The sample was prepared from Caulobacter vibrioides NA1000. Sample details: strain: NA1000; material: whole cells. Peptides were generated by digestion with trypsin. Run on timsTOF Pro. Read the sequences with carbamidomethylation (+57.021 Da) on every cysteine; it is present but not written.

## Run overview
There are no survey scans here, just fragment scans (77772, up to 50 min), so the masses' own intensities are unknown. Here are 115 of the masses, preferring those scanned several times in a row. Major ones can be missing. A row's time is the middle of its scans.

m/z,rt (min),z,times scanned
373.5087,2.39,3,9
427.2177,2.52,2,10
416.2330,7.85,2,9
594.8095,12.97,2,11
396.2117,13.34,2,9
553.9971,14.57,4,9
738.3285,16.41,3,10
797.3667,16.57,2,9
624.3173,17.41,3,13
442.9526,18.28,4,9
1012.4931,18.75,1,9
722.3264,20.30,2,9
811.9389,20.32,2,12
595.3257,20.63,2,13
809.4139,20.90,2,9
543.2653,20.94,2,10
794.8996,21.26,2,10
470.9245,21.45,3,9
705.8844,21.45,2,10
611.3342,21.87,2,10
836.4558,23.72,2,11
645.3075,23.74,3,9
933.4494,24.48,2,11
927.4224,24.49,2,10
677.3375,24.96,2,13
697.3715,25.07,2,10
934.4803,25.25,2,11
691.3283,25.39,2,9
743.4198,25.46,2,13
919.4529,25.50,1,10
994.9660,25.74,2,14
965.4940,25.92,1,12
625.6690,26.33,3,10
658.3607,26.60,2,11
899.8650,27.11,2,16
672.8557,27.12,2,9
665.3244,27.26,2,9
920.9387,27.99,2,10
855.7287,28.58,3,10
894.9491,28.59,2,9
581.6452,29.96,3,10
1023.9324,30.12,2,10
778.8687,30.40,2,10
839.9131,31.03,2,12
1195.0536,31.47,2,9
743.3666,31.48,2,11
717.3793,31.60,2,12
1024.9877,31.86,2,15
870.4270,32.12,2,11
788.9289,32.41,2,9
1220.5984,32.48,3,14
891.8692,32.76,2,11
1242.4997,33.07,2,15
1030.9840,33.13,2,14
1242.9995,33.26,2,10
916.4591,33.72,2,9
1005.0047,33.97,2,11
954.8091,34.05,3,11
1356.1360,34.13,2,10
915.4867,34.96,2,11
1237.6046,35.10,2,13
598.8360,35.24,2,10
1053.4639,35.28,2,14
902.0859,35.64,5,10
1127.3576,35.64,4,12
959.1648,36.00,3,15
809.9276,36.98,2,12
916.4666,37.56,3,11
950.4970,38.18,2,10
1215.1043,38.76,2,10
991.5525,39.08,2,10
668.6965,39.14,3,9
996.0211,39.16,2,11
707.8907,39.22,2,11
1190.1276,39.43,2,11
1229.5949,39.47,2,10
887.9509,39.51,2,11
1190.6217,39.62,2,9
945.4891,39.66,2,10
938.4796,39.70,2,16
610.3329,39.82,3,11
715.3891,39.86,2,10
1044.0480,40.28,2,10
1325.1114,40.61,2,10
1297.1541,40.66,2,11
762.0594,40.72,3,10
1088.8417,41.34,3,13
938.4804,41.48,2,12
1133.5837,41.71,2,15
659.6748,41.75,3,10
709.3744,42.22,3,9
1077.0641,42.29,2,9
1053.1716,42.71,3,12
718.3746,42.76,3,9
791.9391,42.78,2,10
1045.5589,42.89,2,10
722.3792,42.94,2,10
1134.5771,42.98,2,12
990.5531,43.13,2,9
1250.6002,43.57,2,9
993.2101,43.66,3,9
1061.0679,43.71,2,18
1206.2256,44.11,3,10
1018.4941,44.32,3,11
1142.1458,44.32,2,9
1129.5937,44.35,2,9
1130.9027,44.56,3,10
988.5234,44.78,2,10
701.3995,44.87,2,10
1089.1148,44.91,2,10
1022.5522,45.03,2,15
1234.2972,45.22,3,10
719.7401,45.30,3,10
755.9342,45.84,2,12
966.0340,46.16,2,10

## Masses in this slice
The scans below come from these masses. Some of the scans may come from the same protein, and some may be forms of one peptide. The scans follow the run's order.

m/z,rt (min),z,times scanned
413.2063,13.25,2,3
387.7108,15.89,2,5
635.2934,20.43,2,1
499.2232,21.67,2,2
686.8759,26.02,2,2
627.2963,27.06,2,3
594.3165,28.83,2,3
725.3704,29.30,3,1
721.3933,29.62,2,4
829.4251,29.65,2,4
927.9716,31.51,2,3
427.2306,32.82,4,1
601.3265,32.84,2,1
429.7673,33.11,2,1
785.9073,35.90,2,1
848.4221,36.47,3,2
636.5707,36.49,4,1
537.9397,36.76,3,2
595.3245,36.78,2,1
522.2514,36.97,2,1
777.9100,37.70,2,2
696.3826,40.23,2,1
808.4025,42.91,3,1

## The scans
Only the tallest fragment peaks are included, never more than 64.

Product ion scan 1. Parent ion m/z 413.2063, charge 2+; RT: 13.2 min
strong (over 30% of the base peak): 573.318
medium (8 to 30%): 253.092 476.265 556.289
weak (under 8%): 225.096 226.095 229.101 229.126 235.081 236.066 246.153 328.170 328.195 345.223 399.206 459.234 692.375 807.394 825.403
Peaks accounted for:
| m/z | ion |
|---|---|
| 246.153 | y2+ |
| 345.223 | y3+ |
| 476.265 | y4+ |
| 573.318 | y5+ |
| 253.092 | b2+ |
| 229.126 | y2-NH3+ |
| 328.195 | y3-NH3+ |
| 459.234 | y4-NH3+ |
| 556.289 | y5-NH3+ |
| 235.081 | b2-H2O+ |
| 225.096 | a2+ |
| 825.403 | parent+ |
| 229.101 | internal-PM |
| 328.170 | internal-PMV |
| 399.206 | internal-PMVA |
Match: DHPMVAR
Confidence: 99%
Protein: NAD-specific glutamate dehydrogenase GdhZ (gdhZ, A0A0H3C571)

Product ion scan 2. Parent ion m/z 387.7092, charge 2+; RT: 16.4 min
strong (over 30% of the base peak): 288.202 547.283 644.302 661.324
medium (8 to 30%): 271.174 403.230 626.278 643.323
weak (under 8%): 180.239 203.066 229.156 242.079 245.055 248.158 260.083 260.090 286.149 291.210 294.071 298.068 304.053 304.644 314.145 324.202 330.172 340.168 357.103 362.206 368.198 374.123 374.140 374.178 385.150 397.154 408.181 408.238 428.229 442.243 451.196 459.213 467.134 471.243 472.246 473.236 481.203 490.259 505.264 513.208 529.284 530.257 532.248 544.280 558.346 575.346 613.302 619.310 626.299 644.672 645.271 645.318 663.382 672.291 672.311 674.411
Peaks accounted for:
| m/z | ion |
|---|---|
| 288.202 | y2+ |
| 403.230 | y3+ |
| 490.259 | y4+ |
| 547.283 | y5+ |
| 661.324 | y6+ |
| 271.174 | y2-NH3+ |
| 472.246 | y4-H2O+ |
| 473.236 | y4-NH3+ |
| 530.257 | y5-NH3+ |
| 644.302 | y6-NH3+ |
| 203.066 | internal-SD |
Match: INGSDLR
Confidence: 99%
Protein: NAD-specific glutamate dehydrogenase GdhZ (gdhZ, A0A0H3C571)

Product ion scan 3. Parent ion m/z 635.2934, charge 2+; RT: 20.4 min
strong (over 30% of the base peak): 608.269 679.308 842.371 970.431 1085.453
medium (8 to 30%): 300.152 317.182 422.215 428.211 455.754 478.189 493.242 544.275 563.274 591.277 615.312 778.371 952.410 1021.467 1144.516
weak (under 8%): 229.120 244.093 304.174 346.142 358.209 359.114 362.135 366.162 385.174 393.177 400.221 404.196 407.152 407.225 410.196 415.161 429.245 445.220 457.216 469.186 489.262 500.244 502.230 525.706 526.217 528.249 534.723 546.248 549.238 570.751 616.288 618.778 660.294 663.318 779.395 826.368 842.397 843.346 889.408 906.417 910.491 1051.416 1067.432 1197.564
Peaks accounted for:
| m/z | ion |
|---|---|
| 493.242 | y4+ |
| 608.269 | y5+ |
| 679.308 | y6+ |
| 842.371 | y7+ |
| 970.431 | y8+ |
| 1085.453 | y9+ |
| 300.152 | b3+ |
| 428.211 | b4+ |
| 591.277 | b5+ |
| 358.209 | y3-CH4SO+ |
| 404.196 | y3-H2O+ |
| 429.245 | y4-CH4SO+ |
| 544.275 | y5-CH4SO+ |
| 615.312 | y6-CH4SO+ |
| 778.371 | y7-CH4SO+ |
| 952.410 | y8-H2O+ |
| 1067.432 | y9-H2O+ |
| 534.723 | y9-NH3++ |
| 400.221 | a4+ |
| 229.120 | internal-LD |
| 244.093 | internal-DQ |
| 478.189 | internal-DQYA |
Match: ALDQYADAM[+15.9949]QK
Confidence: 99%
Protein: NAD-specific glutamate dehydrogenase GdhZ (gdhZ, A0A0H3C571)

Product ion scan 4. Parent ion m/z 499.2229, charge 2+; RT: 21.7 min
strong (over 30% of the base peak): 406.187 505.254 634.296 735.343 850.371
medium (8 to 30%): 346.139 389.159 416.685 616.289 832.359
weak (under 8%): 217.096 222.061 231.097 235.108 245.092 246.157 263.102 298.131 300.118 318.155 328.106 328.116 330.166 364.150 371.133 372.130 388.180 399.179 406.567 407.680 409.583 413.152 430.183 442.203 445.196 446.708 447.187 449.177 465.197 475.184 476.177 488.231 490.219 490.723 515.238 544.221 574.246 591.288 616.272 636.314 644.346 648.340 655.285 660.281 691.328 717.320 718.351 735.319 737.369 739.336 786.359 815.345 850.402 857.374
Peaks accounted for:
| m/z | ion |
|---|---|
| 246.157 | y2+ |
| 406.187 | y3+ |
| 505.254 | y4+ |
| 634.296 | y5+ |
| 735.343 | y6+ |
| 850.371 | y7+ |
| 263.102 | b2+ |
| 364.150 | b3+ |
| 389.159 | y3-NH3+ |
| 488.231 | y4-NH3+ |
| 616.289 | y5-H2O+ |
| 832.359 | y7-H2O+ |
| 416.685 | y7-H2O++ |
| 245.092 | b2-H2O+ |
| 346.139 | b3-H2O+ |
| 475.184 | b4-H2O+ |
| 574.246 | b5-H2O+ |
| 235.108 | a2+ |
| 490.219 | parent-H2O++ |
| 231.097 | internal-TE |
| 330.166 | internal-TEV |
| 490.723 | parent-H2O++ M+1 |
Match: FDTEVCAR
Confidence: 99%
Protein: NAD-specific glutamate dehydrogenase GdhZ (gdhZ, A0A0H3C571)

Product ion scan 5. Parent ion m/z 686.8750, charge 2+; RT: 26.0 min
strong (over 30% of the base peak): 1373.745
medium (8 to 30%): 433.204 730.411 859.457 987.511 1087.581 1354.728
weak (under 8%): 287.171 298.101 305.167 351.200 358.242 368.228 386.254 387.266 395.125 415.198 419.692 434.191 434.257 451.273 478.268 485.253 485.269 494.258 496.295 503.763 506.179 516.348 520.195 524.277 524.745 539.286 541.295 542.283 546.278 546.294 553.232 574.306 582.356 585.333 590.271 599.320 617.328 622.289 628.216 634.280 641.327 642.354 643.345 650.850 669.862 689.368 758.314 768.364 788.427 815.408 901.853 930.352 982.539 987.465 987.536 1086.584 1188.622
Peaks accounted for:
| m/z | ion |
|---|---|
| 433.204 | y3+ |
| 546.294 | y4+ |
| 617.328 | y5+ |
| 730.411 | y6+ |
| 859.457 | y7+ |
| 987.511 | y8+ |
| 494.258 | y8++ |
| 1086.584 | y9+ |
| 287.171 | b3+ |
| 643.345 | b6+ |
| 415.198 | y3-H2O+ |
| 599.320 | y5-H2O+ |
| 485.253 | y8-H2O++ |
| 368.228 | b4-H2O+ |
| 496.295 | b5-H2O+ |
Match: GKTVQELALEER
Confidence: 99%
Protein: NAD-specific glutamate dehydrogenase GdhZ (gdhZ, A0A0H3C571)

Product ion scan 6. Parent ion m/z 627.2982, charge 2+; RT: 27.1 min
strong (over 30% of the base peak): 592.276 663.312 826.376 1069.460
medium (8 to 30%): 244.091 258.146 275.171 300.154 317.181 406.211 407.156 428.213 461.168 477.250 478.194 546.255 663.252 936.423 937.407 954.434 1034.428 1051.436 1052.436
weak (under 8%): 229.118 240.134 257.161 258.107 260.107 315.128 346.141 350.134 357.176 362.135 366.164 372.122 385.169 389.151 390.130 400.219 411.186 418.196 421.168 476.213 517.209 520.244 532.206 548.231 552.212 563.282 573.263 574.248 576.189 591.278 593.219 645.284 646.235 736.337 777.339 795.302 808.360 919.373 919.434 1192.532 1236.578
Relative to scan 3, this peptide measures about 15.99 Da lighter. The peaks in common include that scan's b3+, b4+ and b5+. Moved by the same mass: that scan's y4+ to 477.250, y5+ to 592.276, y6+ to 663.312, y7+ to 826.376, y8+ to 954.434.
Peaks accounted for:
| m/z | ion |
|---|---|
| 275.171 | y2+ |
| 406.211 | y3+ |
| 477.250 | y4+ |
| 592.276 | y5+ |
| 663.312 | y6+ |
| 826.376 | y7+ |
| 954.434 | y8+ |
| 1069.460 | y9+ |
| 300.154 | b3+ |
| 428.213 | b4+ |
| 591.278 | b5+ |
| 777.339 | b7+ |
| 257.161 | y2-H2O+ |
| 258.146 | y2-NH3+ |
| 808.360 | y7-H2O+ |
| 936.423 | y8-H2O+ |
| 937.407 | y8-NH3+ |
| 1052.436 | y9-NH3+ |
| 411.186 | b4-NH3+ |
| 573.263 | b5-H2O+ |
| 574.248 | b5-NH3+ |
| 645.284 | b6-NH3+ |
| 400.219 | a4+ |
| 563.282 | a5+ |
| 229.118 | internal-LD |
| 244.091 | internal-DQ |
| 258.107 | internal-ADA |
| 260.107 | internal-MQ |
| 350.134 | internal-YAD |
| 357.176 | internal-LDQ |
| 389.151 | internal-ADAM |
| 407.156 | internal-DQY |
| 421.168 | internal-YADA |
| 478.194 | internal-DQYA |
Match: ALDQYADAMQK
Confidence: 99%
Protein: NAD-specific glutamate dehydrogenase GdhZ (gdhZ, A0A0H3C571)

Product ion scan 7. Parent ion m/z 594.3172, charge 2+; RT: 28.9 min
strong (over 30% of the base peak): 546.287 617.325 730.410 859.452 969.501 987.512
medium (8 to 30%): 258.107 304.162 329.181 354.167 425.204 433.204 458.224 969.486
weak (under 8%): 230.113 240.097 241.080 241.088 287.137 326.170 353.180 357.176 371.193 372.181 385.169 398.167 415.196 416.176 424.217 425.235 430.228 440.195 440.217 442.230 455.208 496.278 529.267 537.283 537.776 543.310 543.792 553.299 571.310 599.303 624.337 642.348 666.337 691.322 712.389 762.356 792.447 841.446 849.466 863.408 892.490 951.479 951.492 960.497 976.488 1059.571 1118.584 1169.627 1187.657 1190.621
Compared with scan 5, the neutral mass is about 185.12 Da lighter. The peaks in common include scan 5's y3+, y4+, y5+, y6+, y7+ and y8+. Shifted by that mass: that scan's b6+ to 458.224 (b4+ here).
Peaks accounted for:
| m/z | ion |
|---|---|
| 304.162 | y2+ |
| 433.204 | y3+ |
| 546.287 | y4+ |
| 617.325 | y5+ |
| 730.410 | y6+ |
| 859.452 | y7+ |
| 430.228 | y7++ |
| 987.512 | y8+ |
| 543.792 | y9++ |
| 329.181 | b3+ |
| 458.224 | b4+ |
| 571.310 | b5+ |
| 642.348 | b6+ |
| 287.137 | y2-NH3+ |
| 415.196 | y3-H2O+ |
| 416.176 | y3-NH3+ |
| 529.267 | y4-NH3+ |
| 841.446 | y7-H2O+ |
| 969.501 | y8-H2O+ |
| 440.217 | b4-H2O+ |
| 553.299 | b5-H2O+ |
| 624.337 | b6-H2O+ |
| 543.310 | a5+ |
| 230.113 | internal-QE-CO |
| 240.097 | internal-QE-H2O |
| 258.107 | internal-QE |
| 353.180 | internal-QEL-H2O |
| 357.176 | internal-VQE |
| 371.193 | internal-QEL |
| 442.230 | internal-QELA |
Match: TVQELALEER
Confidence: 99%
Protein: NAD-specific glutamate dehydrogenase GdhZ (gdhZ, A0A0H3C571)

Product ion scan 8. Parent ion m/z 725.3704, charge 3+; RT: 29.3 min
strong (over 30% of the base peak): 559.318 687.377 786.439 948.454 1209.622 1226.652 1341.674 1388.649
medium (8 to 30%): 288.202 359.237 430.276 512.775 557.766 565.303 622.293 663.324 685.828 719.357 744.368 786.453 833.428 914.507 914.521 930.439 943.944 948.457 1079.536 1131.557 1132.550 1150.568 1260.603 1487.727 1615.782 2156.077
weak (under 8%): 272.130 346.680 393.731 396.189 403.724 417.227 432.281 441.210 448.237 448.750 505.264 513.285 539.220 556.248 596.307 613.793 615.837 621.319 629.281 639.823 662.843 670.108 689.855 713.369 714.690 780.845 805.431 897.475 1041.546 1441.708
Peaks accounted for:
| m/z | ion |
|---|---|
| 288.202 | y2+ |
| 359.237 | y3+ |
| 430.276 | y4+ |
| 559.318 | y5+ |
| 687.377 | y6+ |
| 786.453 | y7+ |
| 393.731 | y7++ |
| 914.507 | y8+ |
| 565.303 | y10++ |
| 1226.652 | y11+ |
| 1341.674 | y12+ |
| 448.237 | b3+ |
| 663.324 | b5+ |
| 833.428 | b7+ |
| 948.454 | b8+ |
| 1132.550 | b10+ |
| 1260.603 | b11+ |
| 1388.649 | b12+ |
| 1487.727 | b13+ |
| 744.368 | b13++ |
| 1615.782 | b14+ |
| 943.944 | b17++ |
| 897.475 | y8-NH3+ |
| 448.750 | y8-H2O++ |
| 512.775 | y9-H2O++ |
| 1209.622 | y11-NH3+ |
| 930.439 | b8-H2O+ |
| 557.766 | b10-H2O++ |
| 622.293 | b11-NH3++ |
| 685.828 | b12-H2O++ |
| 805.431 | a7+ |
| 719.357 | parent-H2O+++ |
| 441.210 | internal-PSQQ |
Match: YRQQSGLDPSQQVQEAALR
Confidence: 99%
Protein: NAD-specific glutamate dehydrogenase GdhZ (gdhZ, A0A0H3C571)

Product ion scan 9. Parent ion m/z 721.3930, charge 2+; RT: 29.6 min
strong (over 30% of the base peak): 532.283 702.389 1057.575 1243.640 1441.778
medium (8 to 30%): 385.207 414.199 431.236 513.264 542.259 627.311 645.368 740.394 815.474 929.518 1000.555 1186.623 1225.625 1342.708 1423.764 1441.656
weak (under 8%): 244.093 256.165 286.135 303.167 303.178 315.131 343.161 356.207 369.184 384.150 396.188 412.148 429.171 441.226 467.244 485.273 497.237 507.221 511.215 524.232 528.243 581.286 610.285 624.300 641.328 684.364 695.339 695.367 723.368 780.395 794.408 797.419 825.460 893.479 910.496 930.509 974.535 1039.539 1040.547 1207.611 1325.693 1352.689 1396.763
Peaks accounted for:
| m/z | ion |
|---|---|
| 303.178 | y3+ |
| 431.236 | y4+ |
| 532.283 | y5+ |
| 645.368 | y6+ |
| 702.389 | y7+ |
| 815.474 | y8+ |
| 929.518 | y9+ |
| 1000.555 | y10+ |
| 1057.575 | y11+ |
| 1186.623 | y12+ |
| 1243.640 | y13+ |
| 1342.708 | y14+ |
| 256.165 | b3+ |
| 385.207 | b4+ |
| 513.264 | b6+ |
| 627.311 | b7+ |
| 740.394 | b8+ |
| 797.419 | b9+ |
| 910.496 | b10+ |
| 1040.547 | y11-NH3+ |
| 1225.625 | y13-H2O+ |
| 1325.693 | y14-NH3+ |
| 610.285 | b7-NH3+ |
| 723.368 | b8-NH3+ |
| 780.395 | b9-NH3+ |
| 893.479 | b10-NH3+ |
| 485.273 | a6+ |
| 1441.778 | parent+ |
| 244.093 | internal-GEG |
| 315.131 | internal-GEGA |
| 343.161 | internal-VGEG |
Match: VVGEGANLGLTQAGR
Confidence: 99%
Protein: NAD-specific glutamate dehydrogenase GdhZ (gdhZ, A0A0H3C571)

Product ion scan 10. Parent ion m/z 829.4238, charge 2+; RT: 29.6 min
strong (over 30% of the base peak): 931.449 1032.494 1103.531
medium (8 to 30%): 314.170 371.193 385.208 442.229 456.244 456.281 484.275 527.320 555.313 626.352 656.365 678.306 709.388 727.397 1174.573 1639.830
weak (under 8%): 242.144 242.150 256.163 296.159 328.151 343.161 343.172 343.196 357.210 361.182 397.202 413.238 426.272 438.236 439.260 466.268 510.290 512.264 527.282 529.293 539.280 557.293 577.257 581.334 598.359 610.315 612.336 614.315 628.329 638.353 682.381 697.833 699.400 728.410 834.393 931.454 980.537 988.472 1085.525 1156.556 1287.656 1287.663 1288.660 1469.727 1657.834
Peaks accounted for:
| m/z | ion |
|---|---|
| 361.182 | y3+ |
| 577.257 | y5+ |
| 678.306 | y6+ |
| 834.393 | y8+ |
| 931.449 | y9+ |
| 1032.494 | y10+ |
| 1103.531 | y11+ |
| 1174.573 | y12+ |
| 1287.656 | y13+ |
| 242.150 | b3+ |
| 371.193 | b4+ |
| 484.275 | b5+ |
| 555.313 | b6+ |
| 626.352 | b7+ |
| 727.397 | b8+ |
| 980.537 | b11+ |
| 343.172 | y3-H2O+ |
| 1085.525 | y11-H2O+ |
| 1156.556 | y12-H2O+ |
| 1469.727 | y15-H2O+ |
| 466.268 | b5-H2O+ |
| 709.388 | b8-H2O+ |
| 343.196 | a4+ |
| 456.281 | a5+ |
| 527.320 | a6+ |
| 598.359 | a7+ |
| 699.400 | a8+ |
| 1657.834 | parent+ |
| 256.163 | internal-LAA |
| 296.159 | internal-AEL-H2O |
| 314.170 | internal-AEL |
| 385.208 | internal-AELA |
| 413.238 | internal-VAEL |
| 442.229 | internal-PGVTS |
Match: AVAELAATPGVTSEEGR
Confidence: 99%
Protein: NAD-specific glutamate dehydrogenase GdhZ (gdhZ, A0A0H3C571)

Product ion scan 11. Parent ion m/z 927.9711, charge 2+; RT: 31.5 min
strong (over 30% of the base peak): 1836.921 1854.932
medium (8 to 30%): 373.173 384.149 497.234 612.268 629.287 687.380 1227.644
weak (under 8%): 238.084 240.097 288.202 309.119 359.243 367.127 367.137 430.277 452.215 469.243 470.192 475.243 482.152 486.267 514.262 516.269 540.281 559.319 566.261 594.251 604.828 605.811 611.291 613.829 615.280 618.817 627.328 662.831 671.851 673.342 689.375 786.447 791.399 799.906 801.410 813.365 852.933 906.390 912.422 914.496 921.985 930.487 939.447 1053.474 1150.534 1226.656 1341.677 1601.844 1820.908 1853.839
Against scan 8, this peptide measures about 319.16 Da lighter. Shared peaks include scan 8's y3+, y4+, y5+, y6+, y7+, y8+, y11+ and y12+. Moved by the same mass: that scan's b7+ to 514.262 (b5+ here), b8+ to 629.287 (b6+ here).
Peaks accounted for:
| m/z | ion |
|---|---|
| 288.202 | y2+ |
| 359.243 | y3+ |
| 430.277 | y4+ |
| 559.319 | y5+ |
| 687.380 | y6+ |
| 786.447 | y7+ |
| 914.496 | y8+ |
| 1226.656 | y11+ |
| 613.829 | y11++ |
| 1341.677 | y12+ |
| 799.906 | y15++ |
| 514.262 | b5+ |
| 629.287 | b6+ |
| 813.365 | b8+ |
| 604.828 | y11-H2O++ |
| 662.831 | y12-NH3++ |
| 791.399 | y15-NH3++ |
| 240.097 | b2-NH3+ |
| 384.149 | b4-NH3+ |
| 497.234 | b5-NH3+ |
| 612.268 | b6-NH3+ |
| 1150.534 | b11-H2O+ |
| 486.267 | a5+ |
| 1854.932 | parent+ |
| 373.173 | internal-SGLD |
| 540.281 | internal-PSQQV |
Match: QQSGLDPSQQVQEAALR
Confidence: 99%
Protein: NAD-specific glutamate dehydrogenase GdhZ (gdhZ, A0A0H3C571)

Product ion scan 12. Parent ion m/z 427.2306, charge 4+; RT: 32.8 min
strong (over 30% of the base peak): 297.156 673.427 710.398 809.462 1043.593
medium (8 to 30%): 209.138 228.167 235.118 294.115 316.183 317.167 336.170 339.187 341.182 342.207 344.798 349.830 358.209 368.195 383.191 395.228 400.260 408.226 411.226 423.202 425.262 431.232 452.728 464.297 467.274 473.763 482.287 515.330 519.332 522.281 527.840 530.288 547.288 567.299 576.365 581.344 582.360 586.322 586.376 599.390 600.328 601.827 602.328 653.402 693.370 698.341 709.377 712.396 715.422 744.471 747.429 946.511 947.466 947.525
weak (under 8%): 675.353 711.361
Peaks accounted for:
| m/z | ion |
|---|---|
| 425.262 | y3+ |
| 581.344 | y5+ |
| 710.398 | y6+ |
| 809.462 | y7+ |
| 946.511 | y8+ |
| 473.763 | y8++ |
| 316.183 | y8+++ |
| 1043.593 | y9+ |
| 522.281 | y9++ |
| 693.370 | y6-NH3+ |
Match: EIYVSAPHVEGVHLR
Confidence: 90%
Protein: NAD-specific glutamate dehydrogenase GdhZ (gdhZ, A0A0H3C571)

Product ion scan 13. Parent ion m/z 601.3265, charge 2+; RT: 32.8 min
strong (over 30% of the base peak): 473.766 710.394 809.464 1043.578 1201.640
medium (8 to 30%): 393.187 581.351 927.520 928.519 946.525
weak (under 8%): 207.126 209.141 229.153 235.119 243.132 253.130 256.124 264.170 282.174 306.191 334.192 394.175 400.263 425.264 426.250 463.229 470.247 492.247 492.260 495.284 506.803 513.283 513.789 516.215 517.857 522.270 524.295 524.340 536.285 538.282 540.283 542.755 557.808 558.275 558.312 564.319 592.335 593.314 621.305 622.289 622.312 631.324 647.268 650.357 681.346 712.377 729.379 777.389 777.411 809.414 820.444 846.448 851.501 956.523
Relative to scan 12, this peptide measures about 504.25 Da lighter. Recurring here: scan 12's y3+, y5+, y6+, y7+, y8+, y8++ and y9+.
Peaks accounted for:
| m/z | ion |
|---|---|
| 425.264 | y3+ |
| 524.340 | y4+ |
| 581.351 | y5+ |
| 710.394 | y6+ |
| 809.464 | y7+ |
| 946.525 | y8+ |
| 473.766 | y8++ |
| 1043.578 | y9+ |
| 557.808 | y10++ |
| 256.124 | b3+ |
| 393.187 | b4+ |
| 492.260 | b5+ |
| 621.305 | b6+ |
| 777.389 | b8+ |
| 564.319 | y5-NH3+ |
| 928.519 | y8-H2O+ |
| 513.283 | y9-H2O++ |
| 1201.640 | parent+ |
| 207.126 | internal-PH-CO |
| 235.119 | internal-PH |
| 463.229 | internal-PHVE |
Match: SAPHVEGVHLR
Confidence: 99%
Protein: NAD-specific glutamate dehydrogenase GdhZ (gdhZ, A0A0H3C571)

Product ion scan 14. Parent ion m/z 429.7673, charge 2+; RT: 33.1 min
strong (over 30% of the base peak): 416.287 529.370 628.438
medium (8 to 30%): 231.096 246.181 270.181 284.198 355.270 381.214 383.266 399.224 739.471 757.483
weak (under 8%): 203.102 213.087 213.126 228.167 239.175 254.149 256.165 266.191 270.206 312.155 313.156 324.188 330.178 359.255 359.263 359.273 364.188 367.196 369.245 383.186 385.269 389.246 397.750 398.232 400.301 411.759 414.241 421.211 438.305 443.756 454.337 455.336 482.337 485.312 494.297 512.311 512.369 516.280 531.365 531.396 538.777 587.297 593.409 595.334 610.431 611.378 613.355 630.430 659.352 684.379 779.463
Peaks accounted for:
| m/z | ion |
|---|---|
| 246.181 | y2+ |
| 359.263 | y3+ |
| 416.287 | y4+ |
| 529.370 | y5+ |
| 628.438 | y6+ |
| 757.483 | y7+ |
| 231.096 | b2+ |
| 613.355 | b6+ |
| 739.471 | y7-H2O+ |
| 213.087 | b2-H2O+ |
| 312.155 | b3-H2O+ |
| 203.102 | a2+ |
| 270.181 | internal-VLG |
| 284.198 | internal-LGL |
| 383.266 | internal-VLGL |
| 399.224 | internal-EVLG |
Match: TEVLGLVK
Confidence: 99%
Protein: NAD-specific glutamate dehydrogenase GdhZ (gdhZ, A0A0H3C571)

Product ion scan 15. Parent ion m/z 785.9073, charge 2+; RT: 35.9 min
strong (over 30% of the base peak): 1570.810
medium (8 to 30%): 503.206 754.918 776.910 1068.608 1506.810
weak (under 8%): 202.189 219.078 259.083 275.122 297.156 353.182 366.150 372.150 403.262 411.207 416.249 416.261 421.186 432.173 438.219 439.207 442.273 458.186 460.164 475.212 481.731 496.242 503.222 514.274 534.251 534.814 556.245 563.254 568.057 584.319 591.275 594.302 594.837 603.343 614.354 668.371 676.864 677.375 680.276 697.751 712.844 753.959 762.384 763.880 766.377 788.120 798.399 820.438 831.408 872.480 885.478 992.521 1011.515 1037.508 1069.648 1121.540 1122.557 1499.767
Peaks accounted for:
| m/z | ion |
|---|---|
| 416.261 | y4+ |
| 872.480 | y8+ |
| 1068.608 | y10+ |
| 534.814 | y10++ |
| 603.343 | y11++ |
| 676.864 | y12++ |
| 1499.767 | y13+ |
| 219.078 | b2+ |
| 366.150 | b3+ |
| 503.206 | b4+ |
| 798.399 | b7+ |
| 439.207 | b4-CH4SO+ |
| 475.212 | a4+ |
| 776.910 | parent-H2O++ |
| 1570.810 | parent+ |
Match: AM[+15.9949]FHPVVEIDGIAR
Confidence: 99%
Protein: NAD-specific glutamate dehydrogenase GdhZ (gdhZ, A0A0H3C571)

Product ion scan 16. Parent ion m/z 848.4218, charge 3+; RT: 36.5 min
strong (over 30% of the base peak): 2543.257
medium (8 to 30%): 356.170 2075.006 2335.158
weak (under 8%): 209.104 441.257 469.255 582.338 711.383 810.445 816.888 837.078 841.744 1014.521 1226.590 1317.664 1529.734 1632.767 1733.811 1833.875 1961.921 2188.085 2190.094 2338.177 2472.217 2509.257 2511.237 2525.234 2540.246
Peaks accounted for:
| m/z | ion |
|---|---|
| 1014.521 | y9+ |
| 1226.590 | y11+ |
| 1632.767 | y15+ |
| 816.888 | y15++ |
| 1733.811 | y16+ |
| 1961.921 | y18+ |
| 2075.006 | y19+ |
| 2188.085 | y20+ |
| 2335.158 | y21+ |
| 2472.217 | y22+ |
| 209.104 | b2+ |
| 356.170 | b3+ |
| 469.255 | b4+ |
| 582.338 | b5+ |
| 711.383 | b6+ |
| 810.445 | b7+ |
| 1317.664 | b12+ |
| 1529.734 | b14+ |
| 2543.257 | parent+ |
Match: AHFIIEVTPGDHPDPDLSQVEAR
Confidence: 90%
Protein: NAD-specific glutamate dehydrogenase GdhZ (gdhZ, A0A0H3C571)

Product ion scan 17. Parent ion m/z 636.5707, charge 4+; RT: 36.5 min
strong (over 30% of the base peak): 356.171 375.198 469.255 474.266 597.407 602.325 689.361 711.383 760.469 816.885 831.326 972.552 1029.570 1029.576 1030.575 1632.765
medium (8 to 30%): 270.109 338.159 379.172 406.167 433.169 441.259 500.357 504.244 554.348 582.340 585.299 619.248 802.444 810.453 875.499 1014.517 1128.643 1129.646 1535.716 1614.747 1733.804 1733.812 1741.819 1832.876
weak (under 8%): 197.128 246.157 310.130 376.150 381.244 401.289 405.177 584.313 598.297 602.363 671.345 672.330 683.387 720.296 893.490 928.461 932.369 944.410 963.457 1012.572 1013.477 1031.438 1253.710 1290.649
Same neutral mass as scan 16, at another charge and at about the same time. The peaks in common include that scan's b4+, b5+, b6+, b7+, y9+, y15+, y15++ and y16+.
Peaks accounted for:
| m/z | ion |
|---|---|
| 246.157 | y2+ |
| 375.198 | y3+ |
| 474.266 | y4+ |
| 602.325 | y5+ |
| 689.361 | y6+ |
| 802.444 | y7+ |
| 1014.517 | y9+ |
| 1535.716 | y14+ |
| 1632.765 | y15+ |
| 816.885 | y15++ |
| 1733.812 | y16+ |
| 1832.876 | y17+ |
| 356.171 | b3+ |
| 469.255 | b4+ |
| 582.340 | b5+ |
| 711.383 | b6+ |
| 810.453 | b7+ |
| 1741.819 | b16+ |
| 584.313 | y5-H2O+ |
| 585.299 | y5-NH3+ |
| 671.345 | y6-H2O+ |
| 672.330 | y6-NH3+ |
| 1614.747 | y15-H2O+ |
| 338.159 | b3-H2O+ |
| 893.490 | b8-H2O+ |
| 441.259 | a4+ |
| 554.348 | a5+ |
| 683.387 | a6+ |
| 270.109 | internal-PGD |
| 619.248 | internal-PGDHPD |
Match: AHFIIEVTPGDHPDPDLSQVEAR
Confidence: 99%
Protein: NAD-specific glutamate dehydrogenase GdhZ (gdhZ, A0A0H3C571)
Likely also present: AAVGPDYPVIIR, 2+, precursor 635.86. Ions: y3+ 401.289, y4+ 500.357, y5+ 597.407, y6+ 760.469, y7+ 875.499, y8+ 972.552, y9+ 1029.576, y10+ 1128.643

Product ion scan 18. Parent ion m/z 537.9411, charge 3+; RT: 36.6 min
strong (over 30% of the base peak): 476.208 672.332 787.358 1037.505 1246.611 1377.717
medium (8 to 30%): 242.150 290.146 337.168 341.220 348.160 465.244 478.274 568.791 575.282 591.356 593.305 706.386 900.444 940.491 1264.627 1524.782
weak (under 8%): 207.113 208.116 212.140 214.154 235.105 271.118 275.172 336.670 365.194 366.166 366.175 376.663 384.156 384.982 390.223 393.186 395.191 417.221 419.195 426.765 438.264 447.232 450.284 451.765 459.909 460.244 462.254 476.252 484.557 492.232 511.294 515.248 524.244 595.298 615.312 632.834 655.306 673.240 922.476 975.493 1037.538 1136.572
Peaks accounted for:
| m/z | ion |
|---|---|
| 290.146 | y2+ |
| 419.195 | y3+ |
| 476.208 | y4+ |
| 575.282 | y5+ |
| 672.332 | y6+ |
| 336.670 | y6++ |
| 787.358 | y7+ |
| 900.444 | y8+ |
| 1037.505 | y9+ |
| 1136.572 | y10+ |
| 568.791 | y10++ |
| 1264.627 | y11+ |
| 1377.717 | y12+ |
| 459.909 | y12+++ |
| 1524.782 | y13+ |
| 235.105 | b2+ |
| 476.252 | b4+ |
| 940.491 | b8+ |
| 1037.538 | b9+ |
| 655.306 | y6-NH3+ |
| 1246.611 | y11-H2O+ |
| 922.476 | b8-H2O+ |
| 207.113 | a2+ |
| 214.154 | internal-IQ-CO |
| 242.150 | internal-IQ |
| 341.220 | internal-IQV |
| 365.194 | internal-QVH |
| 366.175 | internal-HLD |
| 465.244 | internal-VHLD |
| 478.274 | internal-IQVH |
| 460.244 | y12+++ M+1 |
Match: SFIQVHLDPVGEDR
Confidence: 99%
Protein: NAD-specific glutamate dehydrogenase GdhZ (gdhZ, A0A0H3C571)

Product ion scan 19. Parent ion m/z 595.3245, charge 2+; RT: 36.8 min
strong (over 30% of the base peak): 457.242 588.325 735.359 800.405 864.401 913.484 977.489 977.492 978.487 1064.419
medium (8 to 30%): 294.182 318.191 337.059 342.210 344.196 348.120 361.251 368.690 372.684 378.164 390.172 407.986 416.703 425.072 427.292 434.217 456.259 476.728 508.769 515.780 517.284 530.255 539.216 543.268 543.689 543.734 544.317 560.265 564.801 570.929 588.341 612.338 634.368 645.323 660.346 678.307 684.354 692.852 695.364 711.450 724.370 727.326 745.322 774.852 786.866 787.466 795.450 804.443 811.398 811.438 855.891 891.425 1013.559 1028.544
Peaks accounted for:
| m/z | ion |
|---|---|
| 517.284 | y4+ |
| 588.325 | y5+ |
| 735.359 | y6+ |
| 864.401 | y7+ |
| 977.489 | y8+ |
| 800.405 | y7-CH4SO+ |
| 913.484 | y8-CH4SO+ |
| 811.438 | b8-H2O+ |
| 348.120 | internal-EM[+15.9949]A |
| 390.172 | internal-LEM[+15.9949] |
Match: IVLEM[+15.9949]AVGWR
Confidence: 99%
Protein: NAD-specific glutamate dehydrogenase GdhZ (gdhZ, A0A0H3C571)

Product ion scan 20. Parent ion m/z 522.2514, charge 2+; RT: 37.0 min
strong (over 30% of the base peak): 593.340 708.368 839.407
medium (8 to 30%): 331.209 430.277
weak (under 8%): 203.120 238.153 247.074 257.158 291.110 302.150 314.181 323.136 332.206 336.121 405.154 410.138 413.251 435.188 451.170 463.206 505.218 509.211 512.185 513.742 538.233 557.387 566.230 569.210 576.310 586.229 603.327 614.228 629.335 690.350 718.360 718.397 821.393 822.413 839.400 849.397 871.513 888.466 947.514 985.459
Peaks accounted for:
| m/z | ion |
|---|---|
| 331.209 | y3+ |
| 430.277 | y4+ |
| 593.340 | y5+ |
| 708.368 | y6+ |
| 839.407 | y7+ |
| 614.228 | b5+ |
| 257.158 | y2-NH3+ |
| 314.181 | y3-NH3+ |
| 413.251 | y4-NH3+ |
| 576.310 | y5-NH3+ |
| 821.393 | y7-H2O+ |
| 586.229 | a5+ |
| 513.742 | parent-NH3++ |
| 247.074 | internal-MD |
| 410.138 | internal-MDY |
| 435.188 | internal-DYVG |
Match: GFMDYVGVR
Confidence: 99%
Protein: NAD-specific glutamate dehydrogenase GdhZ (gdhZ, A0A0H3C571)

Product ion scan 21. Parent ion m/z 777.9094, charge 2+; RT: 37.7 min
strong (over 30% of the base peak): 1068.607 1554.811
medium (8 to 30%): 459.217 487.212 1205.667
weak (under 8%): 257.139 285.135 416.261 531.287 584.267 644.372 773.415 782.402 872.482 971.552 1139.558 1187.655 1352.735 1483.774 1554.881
Against scan 15, this peptide measures about 16.00 Da lighter. Shared peaks include scan 15's y4+, y8+ and y10+. Moved by the same mass: that scan's b4+ to 487.212, b7+ to 782.402, y13+ to 1483.774.
Peaks accounted for:
| m/z | ion |
|---|---|
| 416.261 | y4+ |
| 531.287 | y5+ |
| 644.372 | y6+ |
| 773.415 | y7+ |
| 872.482 | y8+ |
| 971.552 | y9+ |
| 1068.607 | y10+ |
| 1205.667 | y11+ |
| 1352.735 | y12+ |
| 1483.774 | y13+ |
| 487.212 | b4+ |
| 584.267 | b5+ |
| 782.402 | b7+ |
| 1139.558 | b10+ |
| 1187.655 | y11-H2O+ |
| 459.217 | a4+ |
| 1554.811 | parent+ |
| 257.139 | internal-FH-CO |
| 285.135 | internal-FH |
Match: AMFHPVVEIDGIAR
Confidence: 99%
Protein: NAD-specific glutamate dehydrogenase GdhZ (gdhZ, A0A0H3C571)

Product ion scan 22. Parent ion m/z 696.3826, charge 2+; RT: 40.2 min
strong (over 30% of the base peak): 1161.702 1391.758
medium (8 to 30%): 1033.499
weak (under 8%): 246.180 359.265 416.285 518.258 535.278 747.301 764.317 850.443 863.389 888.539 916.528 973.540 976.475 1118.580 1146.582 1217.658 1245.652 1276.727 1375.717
Relative to scan 14, the neutral mass is about 533.23 Da heavier. The peaks in common include scan 14's y2+, y3+ and y4+. Shifted by that mass: scan 14's b2+ to 764.317 (b6+ here), b6+ to 1146.582 (b10+ here).
Peaks accounted for:
| m/z | ion |
|---|---|
| 246.180 | y2+ |
| 359.265 | y3+ |
| 416.285 | y4+ |
| 1161.702 | y10+ |
| 1276.727 | y11+ |
| 764.317 | b6+ |
| 863.389 | b7+ |
| 976.475 | b8+ |
| 1033.499 | b9+ |
| 1146.582 | b10+ |
| 1245.652 | b11+ |
| 747.301 | b6-NH3+ |
| 1118.580 | a10+ |
| 1217.658 | a11+ |
| 1391.758 | parent+ |
Match: DDFRTEVLGLVK
Confidence: 99%
Protein: NAD-specific glutamate dehydrogenase GdhZ (gdhZ, A0A0H3C571)

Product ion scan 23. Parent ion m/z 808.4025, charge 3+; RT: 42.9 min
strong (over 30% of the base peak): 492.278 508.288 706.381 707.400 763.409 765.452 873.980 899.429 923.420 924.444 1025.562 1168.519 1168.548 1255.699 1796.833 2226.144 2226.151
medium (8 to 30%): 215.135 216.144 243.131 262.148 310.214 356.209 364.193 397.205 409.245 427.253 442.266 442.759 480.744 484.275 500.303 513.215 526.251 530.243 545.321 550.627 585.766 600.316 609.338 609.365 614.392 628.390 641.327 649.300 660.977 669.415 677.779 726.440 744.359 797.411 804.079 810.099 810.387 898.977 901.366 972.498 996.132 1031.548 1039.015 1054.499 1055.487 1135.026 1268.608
Peaks accounted for:
| m/z | ion |
|---|---|
| 262.148 | y2+ |
| 508.288 | y4+ |
| 609.338 | y5+ |
| 706.381 | y6+ |
| 763.409 | y7+ |
| 1054.499 | y9+ |
| 1168.519 | y10+ |
| 1796.833 | y16+ |
| 243.131 | b2+ |
| 427.253 | b4+ |
| 726.440 | b7+ |
| 1025.562 | b10+ |
| 409.245 | b4-H2O+ |
| 609.365 | b6-H2O+ |
| 765.452 | b8-H2O+ |
| 215.135 | a2+ |
Match: EIIATVVGNQMVNMCGPTFVSR
Confidence: 99%
Protein: NAD-specific glutamate dehydrogenase GdhZ (gdhZ, A0A0H3C571)

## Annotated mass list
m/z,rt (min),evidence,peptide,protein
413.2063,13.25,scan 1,DHPMVAR,gdhZ
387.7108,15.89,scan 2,INGSDLR,gdhZ
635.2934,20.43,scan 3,ALDQYADAM[+15.9949]QK,gdhZ
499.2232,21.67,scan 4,FDTEVCAR,gdhZ
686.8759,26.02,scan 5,GKTVQELALEER,gdhZ
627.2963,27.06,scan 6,ALDQYADAMQK,gdhZ
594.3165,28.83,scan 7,TVQELALEER,gdhZ
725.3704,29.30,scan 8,YRQQSGLDPSQQVQEAALR,gdhZ
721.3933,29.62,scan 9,VVGEGANLGLTQAGR,gdhZ
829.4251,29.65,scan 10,AVAELAATPGVTSEEGR,gdhZ
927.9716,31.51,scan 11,QQSGLDPSQQVQEAALR,gdhZ
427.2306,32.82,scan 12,EIYVSAPHVEGVHLR,gdhZ
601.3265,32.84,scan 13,SAPHVEGVHLR,gdhZ
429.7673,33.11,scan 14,TEVLGLVK,gdhZ
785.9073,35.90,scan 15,AM[+15.9949]FHPVVEIDGIAR,gdhZ
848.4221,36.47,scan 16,AHFIIEVTPGDHPDPDLSQVEAR,gdhZ
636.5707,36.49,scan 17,AHFIIEVTPGDHPDPDLSQVEAR,gdhZ
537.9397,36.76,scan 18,SFIQVHLDPVGEDR,gdhZ
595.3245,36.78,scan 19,IVLEM[+15.9949]AVGWR,gdhZ
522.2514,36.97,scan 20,GFMDYVGVR,gdhZ
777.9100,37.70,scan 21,AMFHPVVEIDGIAR,gdhZ
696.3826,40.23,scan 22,DDFRTEVLGLVK,gdhZ
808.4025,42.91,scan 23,EIIATVVGNQMVNMCGPTFVSR,gdhZ

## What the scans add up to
- Scans 1, 2, 3, 4, 5, 6, 7, 8, 9, 10, 11, 12, 13, 14, 15, 16, 17, 18, 19, 20, 21, 22 and 23: 20 peptides of NAD-specific glutamate dehydrogenase GdhZ (gdhZ, A0A0H3C571). These scans cover residues 21-32, 118-145, 177-193, 288-296, 412-419, 447-469, 640-649, 660-685, 781-795, 811-822, 1113-1119, 1122-1136, 1302-1312 and 1318-1339 of its 1607 residues.